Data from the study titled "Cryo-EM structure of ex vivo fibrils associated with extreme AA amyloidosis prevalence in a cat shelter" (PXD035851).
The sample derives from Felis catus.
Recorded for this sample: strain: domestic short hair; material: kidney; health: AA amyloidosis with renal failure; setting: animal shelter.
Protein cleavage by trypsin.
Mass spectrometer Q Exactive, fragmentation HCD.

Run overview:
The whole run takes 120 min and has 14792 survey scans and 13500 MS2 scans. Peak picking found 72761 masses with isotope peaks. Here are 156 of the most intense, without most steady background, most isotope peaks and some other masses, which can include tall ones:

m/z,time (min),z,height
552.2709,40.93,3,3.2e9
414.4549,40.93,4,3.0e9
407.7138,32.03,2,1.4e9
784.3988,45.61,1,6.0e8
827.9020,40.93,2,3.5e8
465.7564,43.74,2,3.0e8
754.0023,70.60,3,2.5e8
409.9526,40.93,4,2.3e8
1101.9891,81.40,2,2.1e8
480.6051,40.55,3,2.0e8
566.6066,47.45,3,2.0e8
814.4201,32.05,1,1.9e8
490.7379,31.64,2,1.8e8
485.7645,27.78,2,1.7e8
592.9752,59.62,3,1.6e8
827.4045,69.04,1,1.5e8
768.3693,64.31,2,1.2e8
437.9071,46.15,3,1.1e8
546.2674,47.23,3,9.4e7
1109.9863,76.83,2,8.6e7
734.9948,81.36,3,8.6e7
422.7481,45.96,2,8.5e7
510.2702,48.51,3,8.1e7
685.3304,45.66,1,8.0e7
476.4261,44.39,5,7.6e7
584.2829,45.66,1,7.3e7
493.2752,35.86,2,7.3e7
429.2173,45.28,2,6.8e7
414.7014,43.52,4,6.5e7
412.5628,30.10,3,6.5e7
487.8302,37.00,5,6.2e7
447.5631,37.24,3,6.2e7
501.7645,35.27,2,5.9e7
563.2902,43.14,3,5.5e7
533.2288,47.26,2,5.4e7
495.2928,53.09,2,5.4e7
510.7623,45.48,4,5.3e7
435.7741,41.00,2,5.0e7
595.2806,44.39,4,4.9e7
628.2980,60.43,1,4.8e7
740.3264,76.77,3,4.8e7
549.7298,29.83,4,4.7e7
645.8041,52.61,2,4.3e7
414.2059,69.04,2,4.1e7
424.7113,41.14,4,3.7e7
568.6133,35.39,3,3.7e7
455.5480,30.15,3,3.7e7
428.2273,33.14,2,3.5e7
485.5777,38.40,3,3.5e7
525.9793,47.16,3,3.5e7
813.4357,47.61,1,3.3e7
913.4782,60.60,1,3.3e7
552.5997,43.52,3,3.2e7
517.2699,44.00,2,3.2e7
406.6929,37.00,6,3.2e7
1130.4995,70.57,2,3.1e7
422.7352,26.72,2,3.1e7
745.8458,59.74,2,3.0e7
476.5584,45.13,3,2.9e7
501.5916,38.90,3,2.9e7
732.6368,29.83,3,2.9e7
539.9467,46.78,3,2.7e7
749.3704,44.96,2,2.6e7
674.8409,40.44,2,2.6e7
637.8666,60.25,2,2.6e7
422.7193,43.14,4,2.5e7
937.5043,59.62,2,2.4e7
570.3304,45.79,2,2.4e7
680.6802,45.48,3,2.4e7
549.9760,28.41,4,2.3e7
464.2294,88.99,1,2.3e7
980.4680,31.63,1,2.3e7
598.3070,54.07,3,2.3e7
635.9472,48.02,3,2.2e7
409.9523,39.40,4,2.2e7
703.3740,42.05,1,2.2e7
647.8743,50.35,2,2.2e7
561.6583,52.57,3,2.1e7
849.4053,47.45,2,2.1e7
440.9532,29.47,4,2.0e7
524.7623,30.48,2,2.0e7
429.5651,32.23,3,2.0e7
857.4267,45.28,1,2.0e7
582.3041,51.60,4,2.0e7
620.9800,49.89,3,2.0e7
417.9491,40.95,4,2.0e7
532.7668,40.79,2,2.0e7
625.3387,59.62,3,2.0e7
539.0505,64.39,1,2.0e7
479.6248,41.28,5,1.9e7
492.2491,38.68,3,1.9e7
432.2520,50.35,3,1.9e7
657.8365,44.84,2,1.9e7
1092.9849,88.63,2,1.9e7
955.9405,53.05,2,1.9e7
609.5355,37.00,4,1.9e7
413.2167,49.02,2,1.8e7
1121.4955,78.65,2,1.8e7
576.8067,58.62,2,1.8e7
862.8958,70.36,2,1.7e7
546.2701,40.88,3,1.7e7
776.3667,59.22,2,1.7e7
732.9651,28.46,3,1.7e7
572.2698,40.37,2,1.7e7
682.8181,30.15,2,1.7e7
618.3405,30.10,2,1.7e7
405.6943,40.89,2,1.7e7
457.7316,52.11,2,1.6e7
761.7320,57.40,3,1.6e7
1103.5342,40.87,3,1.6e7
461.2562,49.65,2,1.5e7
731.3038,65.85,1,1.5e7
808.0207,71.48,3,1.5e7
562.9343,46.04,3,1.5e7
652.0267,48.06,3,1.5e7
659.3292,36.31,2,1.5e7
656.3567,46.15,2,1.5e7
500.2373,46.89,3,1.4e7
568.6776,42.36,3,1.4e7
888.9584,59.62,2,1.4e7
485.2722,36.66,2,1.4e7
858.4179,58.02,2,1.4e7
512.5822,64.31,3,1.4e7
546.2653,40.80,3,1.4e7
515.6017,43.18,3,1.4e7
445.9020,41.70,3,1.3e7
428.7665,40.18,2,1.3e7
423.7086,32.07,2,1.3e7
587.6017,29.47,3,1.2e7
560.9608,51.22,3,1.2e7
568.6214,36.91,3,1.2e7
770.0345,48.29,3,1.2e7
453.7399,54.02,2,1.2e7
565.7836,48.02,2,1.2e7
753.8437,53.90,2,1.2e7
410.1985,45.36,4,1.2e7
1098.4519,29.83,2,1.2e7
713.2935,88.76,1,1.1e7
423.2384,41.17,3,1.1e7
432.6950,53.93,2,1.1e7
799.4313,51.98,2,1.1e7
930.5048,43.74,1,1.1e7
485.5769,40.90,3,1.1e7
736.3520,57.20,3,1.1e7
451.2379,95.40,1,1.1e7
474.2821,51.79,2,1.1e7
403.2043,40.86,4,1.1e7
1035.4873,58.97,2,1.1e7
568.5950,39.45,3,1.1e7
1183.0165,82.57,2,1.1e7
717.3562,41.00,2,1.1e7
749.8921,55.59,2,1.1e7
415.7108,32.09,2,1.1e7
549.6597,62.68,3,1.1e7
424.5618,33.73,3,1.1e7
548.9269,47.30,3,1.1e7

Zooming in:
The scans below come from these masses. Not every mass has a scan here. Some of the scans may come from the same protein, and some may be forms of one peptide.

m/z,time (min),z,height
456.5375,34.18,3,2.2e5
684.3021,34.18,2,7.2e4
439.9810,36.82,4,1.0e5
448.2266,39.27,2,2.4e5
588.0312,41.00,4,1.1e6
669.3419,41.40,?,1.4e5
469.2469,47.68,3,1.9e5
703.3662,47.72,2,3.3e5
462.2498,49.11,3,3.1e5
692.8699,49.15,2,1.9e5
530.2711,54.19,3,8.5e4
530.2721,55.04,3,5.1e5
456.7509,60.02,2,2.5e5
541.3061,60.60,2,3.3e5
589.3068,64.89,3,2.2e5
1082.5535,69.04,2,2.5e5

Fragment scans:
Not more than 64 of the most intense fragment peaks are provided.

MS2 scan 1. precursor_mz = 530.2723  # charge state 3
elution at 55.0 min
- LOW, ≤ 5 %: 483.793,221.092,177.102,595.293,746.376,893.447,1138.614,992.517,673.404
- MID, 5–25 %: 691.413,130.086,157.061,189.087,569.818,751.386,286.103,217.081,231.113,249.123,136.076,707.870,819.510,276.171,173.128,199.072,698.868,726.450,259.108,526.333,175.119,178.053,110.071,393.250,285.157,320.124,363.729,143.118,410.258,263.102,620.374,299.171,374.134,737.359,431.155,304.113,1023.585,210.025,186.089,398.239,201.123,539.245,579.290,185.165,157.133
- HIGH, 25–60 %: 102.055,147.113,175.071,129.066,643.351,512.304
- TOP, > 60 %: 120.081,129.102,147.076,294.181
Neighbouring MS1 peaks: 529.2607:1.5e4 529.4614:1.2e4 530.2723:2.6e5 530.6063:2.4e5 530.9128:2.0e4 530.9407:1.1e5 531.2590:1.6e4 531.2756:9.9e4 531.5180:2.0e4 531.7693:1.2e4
Peptide: SLPPSDAALSAFEQR (90%)
Source protein: Complement C8 gamma chain (C8G, A0ABI8AH58)
Fragment ions: 175.119 (y(1) +R), 579.290 (y(4) +FEQ), 737.359 (y(6) +SA), 992.517 (y(9) +AAL), 751.386 (y(14)++), 201.123 (b(2) +SL), 173.128 (a(2)), 102.055 (imm E), 120.081 (imm F)

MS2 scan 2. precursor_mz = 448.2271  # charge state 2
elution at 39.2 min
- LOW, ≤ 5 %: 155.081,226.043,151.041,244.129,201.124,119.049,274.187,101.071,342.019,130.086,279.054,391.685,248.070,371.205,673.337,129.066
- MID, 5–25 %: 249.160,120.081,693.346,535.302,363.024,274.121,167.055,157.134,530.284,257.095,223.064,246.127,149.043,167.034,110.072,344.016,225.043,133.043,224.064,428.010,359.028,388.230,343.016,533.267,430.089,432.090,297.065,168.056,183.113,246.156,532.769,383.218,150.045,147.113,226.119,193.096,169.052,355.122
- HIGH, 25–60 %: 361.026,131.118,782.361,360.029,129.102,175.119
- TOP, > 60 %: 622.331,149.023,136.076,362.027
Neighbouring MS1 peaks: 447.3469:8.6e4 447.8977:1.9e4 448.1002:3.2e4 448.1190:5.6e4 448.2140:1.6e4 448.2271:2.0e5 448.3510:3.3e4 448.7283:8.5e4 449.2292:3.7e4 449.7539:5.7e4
Peptide: LC[+57.0215]SFNVR (99%)
Source protein: Deoxyribonuclease (DNASE1L3, A0ABI7YLS4)
Fragment ions: 175.119 (y(1) +R), 274.187 (y(2) +V), 388.230 (y(3) +N), 535.302 (y(4) +F), 622.331 (y(5) +S), 782.361 (y(6) +C[+57.0215]), 391.685 (y(6)++), 274.121 (b(2) +LC[+57.0215]), 371.205 (y(3)-NH3), 246.127 (a(2)), 120.081 (imm F), 133.043 (imm C(cam))

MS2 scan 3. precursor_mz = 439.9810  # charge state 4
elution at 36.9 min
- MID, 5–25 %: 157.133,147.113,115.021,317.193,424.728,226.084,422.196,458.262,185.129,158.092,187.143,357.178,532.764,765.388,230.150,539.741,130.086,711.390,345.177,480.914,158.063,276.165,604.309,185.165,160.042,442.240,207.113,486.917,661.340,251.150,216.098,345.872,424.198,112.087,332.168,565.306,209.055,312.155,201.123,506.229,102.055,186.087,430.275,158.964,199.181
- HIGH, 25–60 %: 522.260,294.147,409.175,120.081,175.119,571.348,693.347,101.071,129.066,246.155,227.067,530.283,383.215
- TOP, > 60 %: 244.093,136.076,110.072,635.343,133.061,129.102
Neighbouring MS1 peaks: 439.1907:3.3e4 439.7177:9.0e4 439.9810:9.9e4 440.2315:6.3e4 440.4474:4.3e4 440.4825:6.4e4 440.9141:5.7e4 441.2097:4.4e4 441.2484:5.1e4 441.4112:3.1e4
Peptide: NAIHTLMQHGSHLAAR (99%)
Source protein: Catalase (CAT, A0ABI7Z787)
Fragment ions: 175.119 (y(1) +R), 246.155 (y(2) +A), 317.193 (y(3) +A), 430.275 (y(4) +L), 711.390 (y(7) +GSH), 424.728 (y(8)++ +H), 661.340 (y(12)++), 486.917 (y(13)+++ +H), 186.087 (b(2) +NA), 480.914 (b(13)+++), 158.092 (a(2)), 101.071 (imm Q), 110.072 (imm H), 112.087 (imm R-NH3)

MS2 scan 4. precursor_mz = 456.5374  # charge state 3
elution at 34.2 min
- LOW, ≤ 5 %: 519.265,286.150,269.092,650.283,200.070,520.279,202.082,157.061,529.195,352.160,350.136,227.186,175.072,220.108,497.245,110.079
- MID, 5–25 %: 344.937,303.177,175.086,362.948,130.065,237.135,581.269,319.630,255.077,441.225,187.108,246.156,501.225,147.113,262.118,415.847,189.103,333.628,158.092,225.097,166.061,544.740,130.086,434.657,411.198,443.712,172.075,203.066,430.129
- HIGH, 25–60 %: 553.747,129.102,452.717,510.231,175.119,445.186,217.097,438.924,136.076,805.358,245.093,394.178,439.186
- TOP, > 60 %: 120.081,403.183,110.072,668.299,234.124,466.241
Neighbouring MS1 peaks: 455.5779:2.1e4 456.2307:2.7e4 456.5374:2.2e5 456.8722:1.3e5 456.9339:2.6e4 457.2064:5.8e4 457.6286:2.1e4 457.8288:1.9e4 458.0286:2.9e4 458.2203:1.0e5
Peptide: NFSDVHSDYGAR (99%)
Source protein: Catalase (CAT, A0ABI7Z787)
Fragment ions: 175.119 (y(1) +R), 246.156 (y(2) +A), 303.177 (y(3) +G), 466.241 (y(4) +Y), 581.269 (y(5) +D), 668.299 (y(6) +S), 805.358 (y(7) +H), 403.183 (y(7)++), 452.717 (y(8)++ +V), 510.231 (y(9)++ +D), 553.747 (y(10)++ +S), 262.118 (b(2) +NF), 158.092 (y(1)-NH3), 286.150 (y(3)-NH3), 650.283 (y(6)-H2O), 443.712 (y(8)-H2O++), 501.225 (y(9)-H2O++), 544.740 (y(10)-H2O++), 245.093 (b(2)-NH3), 234.124 (a(2)), 175.072 (int(SD-CO)), 203.066 (int(SD)), 225.097 (int(HS)), 237.135 (int(VH)), 350.136 (int(FSD)), 352.160 (int(DVH)), 110.072 (imm H), 120.081 (imm F), 136.076 (imm Y)

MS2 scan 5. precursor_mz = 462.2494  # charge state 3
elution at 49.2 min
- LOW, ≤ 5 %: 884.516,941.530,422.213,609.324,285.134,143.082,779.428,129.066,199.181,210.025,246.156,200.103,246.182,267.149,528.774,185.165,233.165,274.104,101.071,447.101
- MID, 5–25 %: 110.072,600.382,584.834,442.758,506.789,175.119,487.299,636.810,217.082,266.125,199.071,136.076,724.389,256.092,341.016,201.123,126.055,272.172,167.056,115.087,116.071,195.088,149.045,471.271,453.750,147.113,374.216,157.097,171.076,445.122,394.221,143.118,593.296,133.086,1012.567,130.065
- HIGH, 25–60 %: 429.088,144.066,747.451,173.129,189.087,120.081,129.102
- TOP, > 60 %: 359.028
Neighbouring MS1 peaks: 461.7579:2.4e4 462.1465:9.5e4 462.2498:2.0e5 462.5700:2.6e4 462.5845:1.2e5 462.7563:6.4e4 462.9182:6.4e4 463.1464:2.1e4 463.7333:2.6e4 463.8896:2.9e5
Peptide: DTGVAGHFLLQAR (99%)
Source protein: Complement C8 gamma chain (C8G, A0ABI8AH58)
Fragment ions: 175.119 (y(1) +R), 246.156 (y(2) +A), 374.216 (y(3) +Q), 487.299 (y(4) +L), 600.382 (y(5) +L), 747.451 (y(6) +F), 884.516 (y(7) +H), 442.758 (y(7)++), 941.530 (y(8) +G), 471.271 (y(8)++), 1012.567 (y(9) +A), 506.789 (y(9)++), 584.834 (y(11)++ +GV), 217.082 (b(2) +DT), 274.104 (b(3) +G), 199.071 (b(2)-H2O), 256.092 (b(3)-H2O), 189.087 (a(2)), 266.125 (int(AGH)), 101.071 (imm Q), 110.072 (imm H), 120.081 (imm F)

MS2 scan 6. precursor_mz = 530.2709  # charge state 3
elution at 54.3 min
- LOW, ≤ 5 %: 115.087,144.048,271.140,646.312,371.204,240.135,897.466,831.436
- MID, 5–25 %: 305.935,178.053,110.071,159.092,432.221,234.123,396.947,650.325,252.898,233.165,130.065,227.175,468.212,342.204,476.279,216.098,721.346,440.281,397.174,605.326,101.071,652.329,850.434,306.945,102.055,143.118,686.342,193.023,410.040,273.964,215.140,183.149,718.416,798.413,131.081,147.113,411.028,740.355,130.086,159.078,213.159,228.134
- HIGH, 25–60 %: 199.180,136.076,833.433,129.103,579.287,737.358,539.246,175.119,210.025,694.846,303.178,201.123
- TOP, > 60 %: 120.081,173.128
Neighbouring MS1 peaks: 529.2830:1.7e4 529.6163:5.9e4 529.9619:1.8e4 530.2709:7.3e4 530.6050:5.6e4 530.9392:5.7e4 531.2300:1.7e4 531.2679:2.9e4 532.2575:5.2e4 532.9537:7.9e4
Same precursor as scan 1. The peaks in common include scan 1's b(2), y(1), y(4) and y(6).
Peptide: SLPPSDAALSAFEQR (99%)
Source protein: Complement C8 gamma chain (C8G, A0ABI8AH58)
Fragment ions: 175.119 (y(1) +R), 303.178 (y(2) +Q), 432.221 (y(3) +E), 579.287 (y(4) +F), 650.325 (y(5) +A), 737.358 (y(6) +S), 850.434 (y(7) +L), 646.312 (y(12)++), 694.846 (y(13)++ +P), 201.123 (b(2) +SL), 721.346 (b(8)-H2O), 173.128 (a(2)), 397.174 (int(PPSD)), 468.212 (int(PPSDA)), 539.246 (int(PPSDAA)), 101.071 (imm Q), 102.055 (imm E), 120.081 (imm F)

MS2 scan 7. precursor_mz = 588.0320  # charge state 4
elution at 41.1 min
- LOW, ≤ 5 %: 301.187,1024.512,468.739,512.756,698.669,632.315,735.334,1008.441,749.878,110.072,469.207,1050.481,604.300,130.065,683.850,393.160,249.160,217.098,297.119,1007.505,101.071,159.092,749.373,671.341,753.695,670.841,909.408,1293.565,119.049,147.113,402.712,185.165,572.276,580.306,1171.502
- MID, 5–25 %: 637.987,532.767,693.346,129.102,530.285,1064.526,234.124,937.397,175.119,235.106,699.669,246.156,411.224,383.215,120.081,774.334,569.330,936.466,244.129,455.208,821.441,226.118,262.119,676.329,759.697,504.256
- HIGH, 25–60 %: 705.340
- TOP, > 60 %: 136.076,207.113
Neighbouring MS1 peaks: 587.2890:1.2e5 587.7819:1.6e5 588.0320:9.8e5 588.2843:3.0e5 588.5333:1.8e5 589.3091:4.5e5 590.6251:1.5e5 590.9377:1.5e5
Peptide: no reliable match

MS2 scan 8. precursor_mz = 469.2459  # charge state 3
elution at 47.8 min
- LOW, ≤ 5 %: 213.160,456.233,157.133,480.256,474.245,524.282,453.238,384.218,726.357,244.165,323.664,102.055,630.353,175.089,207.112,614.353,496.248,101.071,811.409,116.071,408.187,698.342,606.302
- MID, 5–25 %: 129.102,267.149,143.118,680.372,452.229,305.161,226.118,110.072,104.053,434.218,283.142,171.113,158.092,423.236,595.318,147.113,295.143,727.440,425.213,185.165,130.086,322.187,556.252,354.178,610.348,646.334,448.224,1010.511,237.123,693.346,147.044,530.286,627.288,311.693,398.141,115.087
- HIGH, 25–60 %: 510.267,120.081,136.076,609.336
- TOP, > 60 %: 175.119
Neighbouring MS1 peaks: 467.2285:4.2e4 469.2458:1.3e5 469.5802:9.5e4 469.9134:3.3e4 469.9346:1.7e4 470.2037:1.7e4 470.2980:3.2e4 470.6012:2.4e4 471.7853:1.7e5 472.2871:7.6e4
Peptide: VAPQGAAMAVSTFR (99%)
Source protein: Complement C8 gamma chain (C8G, A0ABI8AH58)
Fragment ions: 175.119 (y(1) +R), 322.187 (y(2) +F), 423.236 (y(3) +T), 510.267 (y(4) +S), 609.336 (y(5) +V), 680.372 (y(6) +A), 811.409 (y(7) +M), 1010.511 (y(10) +GAA), 171.113 (b(2) +VA), 524.282 (b(6)), 595.318 (b(7) +A), 726.357 (b(8) +M), 158.092 (y(1)-NH3), 305.161 (y(2)-NH3), 143.118 (a(2)), 226.118 (int(PQ)), 283.142 (int(PQG)), 354.178 (int(APQG)), 425.213 (int(PQGAA)), 556.252 (int(PQGAAM)), 101.071 (imm Q), 104.053 (imm M), 120.081 (imm F)

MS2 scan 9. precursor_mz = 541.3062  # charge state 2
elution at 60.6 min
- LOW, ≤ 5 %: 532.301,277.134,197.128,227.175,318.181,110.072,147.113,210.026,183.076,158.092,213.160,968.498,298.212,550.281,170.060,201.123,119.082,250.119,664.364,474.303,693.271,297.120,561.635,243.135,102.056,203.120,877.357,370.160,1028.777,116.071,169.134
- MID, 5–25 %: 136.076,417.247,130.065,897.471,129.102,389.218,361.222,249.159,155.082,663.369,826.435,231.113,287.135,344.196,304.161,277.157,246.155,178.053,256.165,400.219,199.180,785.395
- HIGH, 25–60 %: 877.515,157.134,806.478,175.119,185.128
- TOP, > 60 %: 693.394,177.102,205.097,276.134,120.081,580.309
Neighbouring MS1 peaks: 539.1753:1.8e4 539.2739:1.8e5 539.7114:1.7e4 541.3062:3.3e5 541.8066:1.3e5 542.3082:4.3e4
Peptide: GFAILYLER (99%)
Source protein: Complement C8 gamma chain (C8G, A0ABI8AH58)
Fragment ions: 175.119 (y(1) +R), 304.161 (y(2) +E), 417.247 (y(3) +L), 580.309 (y(4) +Y), 693.394 (y(5) +L), 806.478 (y(6) +I), 877.515 (y(7) +A), 205.097 (b(2) +GF), 276.134 (b(3) +A), 389.218 (b(4) +I), 158.092 (y(1)-NH3), 287.135 (y(2)-NH3), 400.219 (y(3)-NH3), 177.102 (a(2)), 361.222 (a(4)), 532.301 (prec-H2O++), 157.134 (int(AI-CO)), 185.128 (int(AI)), 199.180 (int(IL-CO)), 227.175 (int(IL)), 243.135 (int(LE)), 249.159 (int(LY-CO)), 277.157 (int(LY)), 298.212 (int(AIL)), 102.056 (imm E), 120.081 (imm F), 136.076 (imm Y)

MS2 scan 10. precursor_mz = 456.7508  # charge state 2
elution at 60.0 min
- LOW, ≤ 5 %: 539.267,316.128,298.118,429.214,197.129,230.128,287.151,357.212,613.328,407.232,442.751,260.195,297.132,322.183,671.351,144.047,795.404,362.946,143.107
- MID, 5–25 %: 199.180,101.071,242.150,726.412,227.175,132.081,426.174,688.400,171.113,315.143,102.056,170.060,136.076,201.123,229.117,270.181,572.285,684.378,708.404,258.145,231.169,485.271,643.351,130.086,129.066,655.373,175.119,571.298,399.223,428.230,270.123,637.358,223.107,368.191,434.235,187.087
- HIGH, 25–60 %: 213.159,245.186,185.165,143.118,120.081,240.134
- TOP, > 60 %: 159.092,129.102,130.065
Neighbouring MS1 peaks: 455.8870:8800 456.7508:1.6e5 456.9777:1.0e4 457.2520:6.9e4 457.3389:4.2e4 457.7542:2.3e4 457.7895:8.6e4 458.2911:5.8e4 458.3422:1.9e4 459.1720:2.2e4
Peptide: unknown

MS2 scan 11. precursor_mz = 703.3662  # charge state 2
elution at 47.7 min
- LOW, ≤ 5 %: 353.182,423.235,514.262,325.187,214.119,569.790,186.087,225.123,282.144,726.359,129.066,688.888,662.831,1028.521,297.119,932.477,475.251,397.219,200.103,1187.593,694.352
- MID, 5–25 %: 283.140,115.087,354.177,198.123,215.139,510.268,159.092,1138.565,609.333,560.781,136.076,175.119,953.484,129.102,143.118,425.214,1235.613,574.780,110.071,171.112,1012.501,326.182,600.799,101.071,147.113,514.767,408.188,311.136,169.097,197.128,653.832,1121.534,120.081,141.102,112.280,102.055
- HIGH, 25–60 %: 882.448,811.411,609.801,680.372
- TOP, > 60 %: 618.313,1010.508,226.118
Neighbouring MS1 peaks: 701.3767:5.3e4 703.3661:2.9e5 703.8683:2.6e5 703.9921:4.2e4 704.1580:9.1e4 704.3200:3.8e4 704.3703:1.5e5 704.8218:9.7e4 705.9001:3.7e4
Same neutral mass as scan 8, in a different charge state and at about the same time. Recurring here: scan 8's b(8), y(1), y(3), y(4), y(5), y(6), y(7) and y(10).
Peptide: VAPQGAAMAVSTFR (99%)
Source protein: Complement C8 gamma chain (C8G, A0ABI8AH58)
Fragment ions: 175.119 (y(1) +R), 423.235 (y(3) +TF), 510.268 (y(4) +S), 609.333 (y(5) +V), 680.372 (y(6) +A), 811.411 (y(7) +M), 882.448 (y(8) +A), 953.484 (y(9) +A), 1010.508 (y(10) +G), 1138.565 (y(11) +Q), 569.790 (y(11)++), 1235.613 (y(12) +P), 618.313 (y(12)++), 653.832 (y(13)++ +A), 171.112 (b(2) +VA), 726.359 (b(8)), 1121.534 (y(11)-NH3), 560.781 (y(11)-H2O++), 609.801 (y(12)-NH3++), 143.118 (a(2)), 129.066 (int(GA)), 141.102 (int(AP-CO)), 169.097 (int(AP)), 186.087 (int(QG)), 198.123 (int(PQ-CO)), 200.103 (int(GAA)), 226.118 (int(PQ)), 283.140 (int(PQG)), 354.177 (int(APQG)), 425.214 (int(PQGAA)), 101.071 (imm Q), 120.081 (imm F)

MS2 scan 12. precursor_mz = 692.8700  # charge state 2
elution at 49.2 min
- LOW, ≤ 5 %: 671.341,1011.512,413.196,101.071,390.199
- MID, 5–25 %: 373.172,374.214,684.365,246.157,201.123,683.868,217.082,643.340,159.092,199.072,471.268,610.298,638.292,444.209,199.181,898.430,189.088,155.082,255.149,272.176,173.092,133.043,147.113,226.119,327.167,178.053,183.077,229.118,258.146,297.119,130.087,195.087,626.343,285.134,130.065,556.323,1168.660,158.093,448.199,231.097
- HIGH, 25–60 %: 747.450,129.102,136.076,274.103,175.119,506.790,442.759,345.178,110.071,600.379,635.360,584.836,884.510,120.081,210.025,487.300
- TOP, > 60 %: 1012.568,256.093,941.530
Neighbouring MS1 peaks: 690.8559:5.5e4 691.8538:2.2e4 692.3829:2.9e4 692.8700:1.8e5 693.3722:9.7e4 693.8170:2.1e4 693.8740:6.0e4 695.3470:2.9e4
Same neutral mass as scan 5, in a different charge state and at about the same time. Shared peaks include that scan's y(6), y(7), y(7)++, y(8), y(8)++, y(9), y(9)++ and y(11)++.
Peptide: DTGVAGHFLLQAR (99%)
Source protein: Complement C8 gamma chain (C8G, A0ABI8AH58)
Fragment ions: 175.119 (y(1) +R), 246.157 (y(2) +A), 374.214 (y(3) +Q), 487.300 (y(4) +L), 600.379 (y(5) +L), 747.450 (y(6) +F), 884.510 (y(7) +H), 442.759 (y(7)++), 941.530 (y(8) +G), 471.268 (y(8)++), 1012.568 (y(9) +A), 506.790 (y(9)++), 556.323 (y(10)++ +V), 1168.660 (y(11) +G), 584.836 (y(11)++), 635.360 (y(12)++ +T), 217.082 (b(2) +DT), 274.103 (b(3) +G), 373.172 (b(4) +V), 444.209 (b(5) +A), 638.292 (b(7) +GH), 898.430 (b(9) +FL), 1011.512 (b(10) +L), 158.093 (y(1)-NH3), 626.343 (y(12)-H2O++), 199.072 (b(2)-H2O), 256.093 (b(3)-H2O), 189.088 (a(2)), 345.178 (a(4)), 610.298 (a(7)), 683.868 (prec-H2O++), 684.365 (prec-NH3++), 195.087 (int(GH)), 258.146 (int(TGV)), 285.134 (int(HF)), 413.196 (int(AGHF)), 101.071 (imm Q), 110.071 (imm H), 120.081 (imm F)

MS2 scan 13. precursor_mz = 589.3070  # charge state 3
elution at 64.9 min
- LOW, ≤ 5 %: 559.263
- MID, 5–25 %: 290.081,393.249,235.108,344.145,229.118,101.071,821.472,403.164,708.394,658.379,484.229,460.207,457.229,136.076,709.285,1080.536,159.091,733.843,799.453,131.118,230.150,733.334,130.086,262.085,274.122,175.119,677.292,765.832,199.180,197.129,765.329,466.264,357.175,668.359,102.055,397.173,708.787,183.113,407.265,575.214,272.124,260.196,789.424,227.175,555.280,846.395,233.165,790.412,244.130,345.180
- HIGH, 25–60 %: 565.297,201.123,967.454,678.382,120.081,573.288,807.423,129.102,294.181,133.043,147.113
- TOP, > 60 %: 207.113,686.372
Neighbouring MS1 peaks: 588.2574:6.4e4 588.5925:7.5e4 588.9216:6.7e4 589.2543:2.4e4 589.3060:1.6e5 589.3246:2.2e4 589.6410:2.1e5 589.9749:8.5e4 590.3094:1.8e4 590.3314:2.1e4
Peptide: TKDDLIIC[+57.0215]EIGDVFK (99%)
Source protein: POTRA domain-containing protein (SAMM50, A0ABI7YEQ9)
Fragment ions: 147.113 (y(1) +K), 294.181 (y(2) +F), 393.249 (y(3) +V), 197.129 (y(3)++), 565.297 (y(5) +GD), 678.382 (y(6) +I), 807.423 (y(7) +E), 967.454 (y(8) +C[+57.0215]), 484.229 (y(8)++), 1080.536 (y(9) +I), 230.150 (b(2) +TK), 345.180 (b(3) +D), 460.207 (b(4) +D), 573.288 (b(5) +L), 686.372 (b(6) +I), 799.453 (b(7) +I), 129.102 (y(1)-H2O), 130.086 (y(1)-NH3), 555.280 (b(5)-H2O), 668.359 (b(6)-H2O), 658.379 (a(6)), 199.180 (int(LI-CO)), 201.123 (int(DL-CO)), 227.175 (int(LI)), 229.118 (int(DL)), 244.130 (int(KD)), 262.085 (int(C[+57.0215]E-CO)), 272.124 (int(GDV)), 274.122 (int(IC[+57.0215])), 290.081 (int(C[+57.0215]E)), 344.145 (int(DDL)), 403.164 (int(IC[+57.0215]E)), 457.229 (int(DDLI)), 102.055 (imm E), 120.081 (imm F), 133.043 (imm C(cam))

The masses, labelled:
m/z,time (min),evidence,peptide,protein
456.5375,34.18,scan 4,NFSDVHSDYGAR,CAT
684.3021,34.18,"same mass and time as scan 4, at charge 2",NFSDVHSDYGAR,CAT
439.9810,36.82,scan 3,NAIHTLMQHGSHLAAR,CAT
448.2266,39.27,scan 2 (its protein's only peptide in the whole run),LC[+57.0215]SFNVR,DNASE1L3 (rests on one peptide)
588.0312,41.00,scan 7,unknown,-
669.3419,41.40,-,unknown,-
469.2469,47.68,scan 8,VAPQGAAMAVSTFR,C8G
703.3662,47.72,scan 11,VAPQGAAMAVSTFR,C8G
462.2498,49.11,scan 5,DTGVAGHFLLQAR,C8G
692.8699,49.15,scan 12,DTGVAGHFLLQAR,C8G
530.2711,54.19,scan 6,SLPPSDAALSAFEQR,C8G
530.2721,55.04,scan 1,SLPPSDAALSAFEQR,C8G
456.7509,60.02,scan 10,unknown,-
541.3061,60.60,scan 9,GFAILYLER,C8G
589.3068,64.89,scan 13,TKDDLIIC[+57.0215]EIGDVFK,SAMM50
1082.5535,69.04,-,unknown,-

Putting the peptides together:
- Scans 1, 5, 6, 8, 9, 11 and 12: 4 peptides of Complement C8 gamma chain (C8G, A0ABI8AH58). These scans cover residues 142-155, 170-182, 199-207 and 219-233 of its 267 residues.
- Scans 3 and 4: 2 peptides of Catalase (CAT, A0ABI7Z787). These scans cover residues 531-542 and 557-572 of its 577 residues.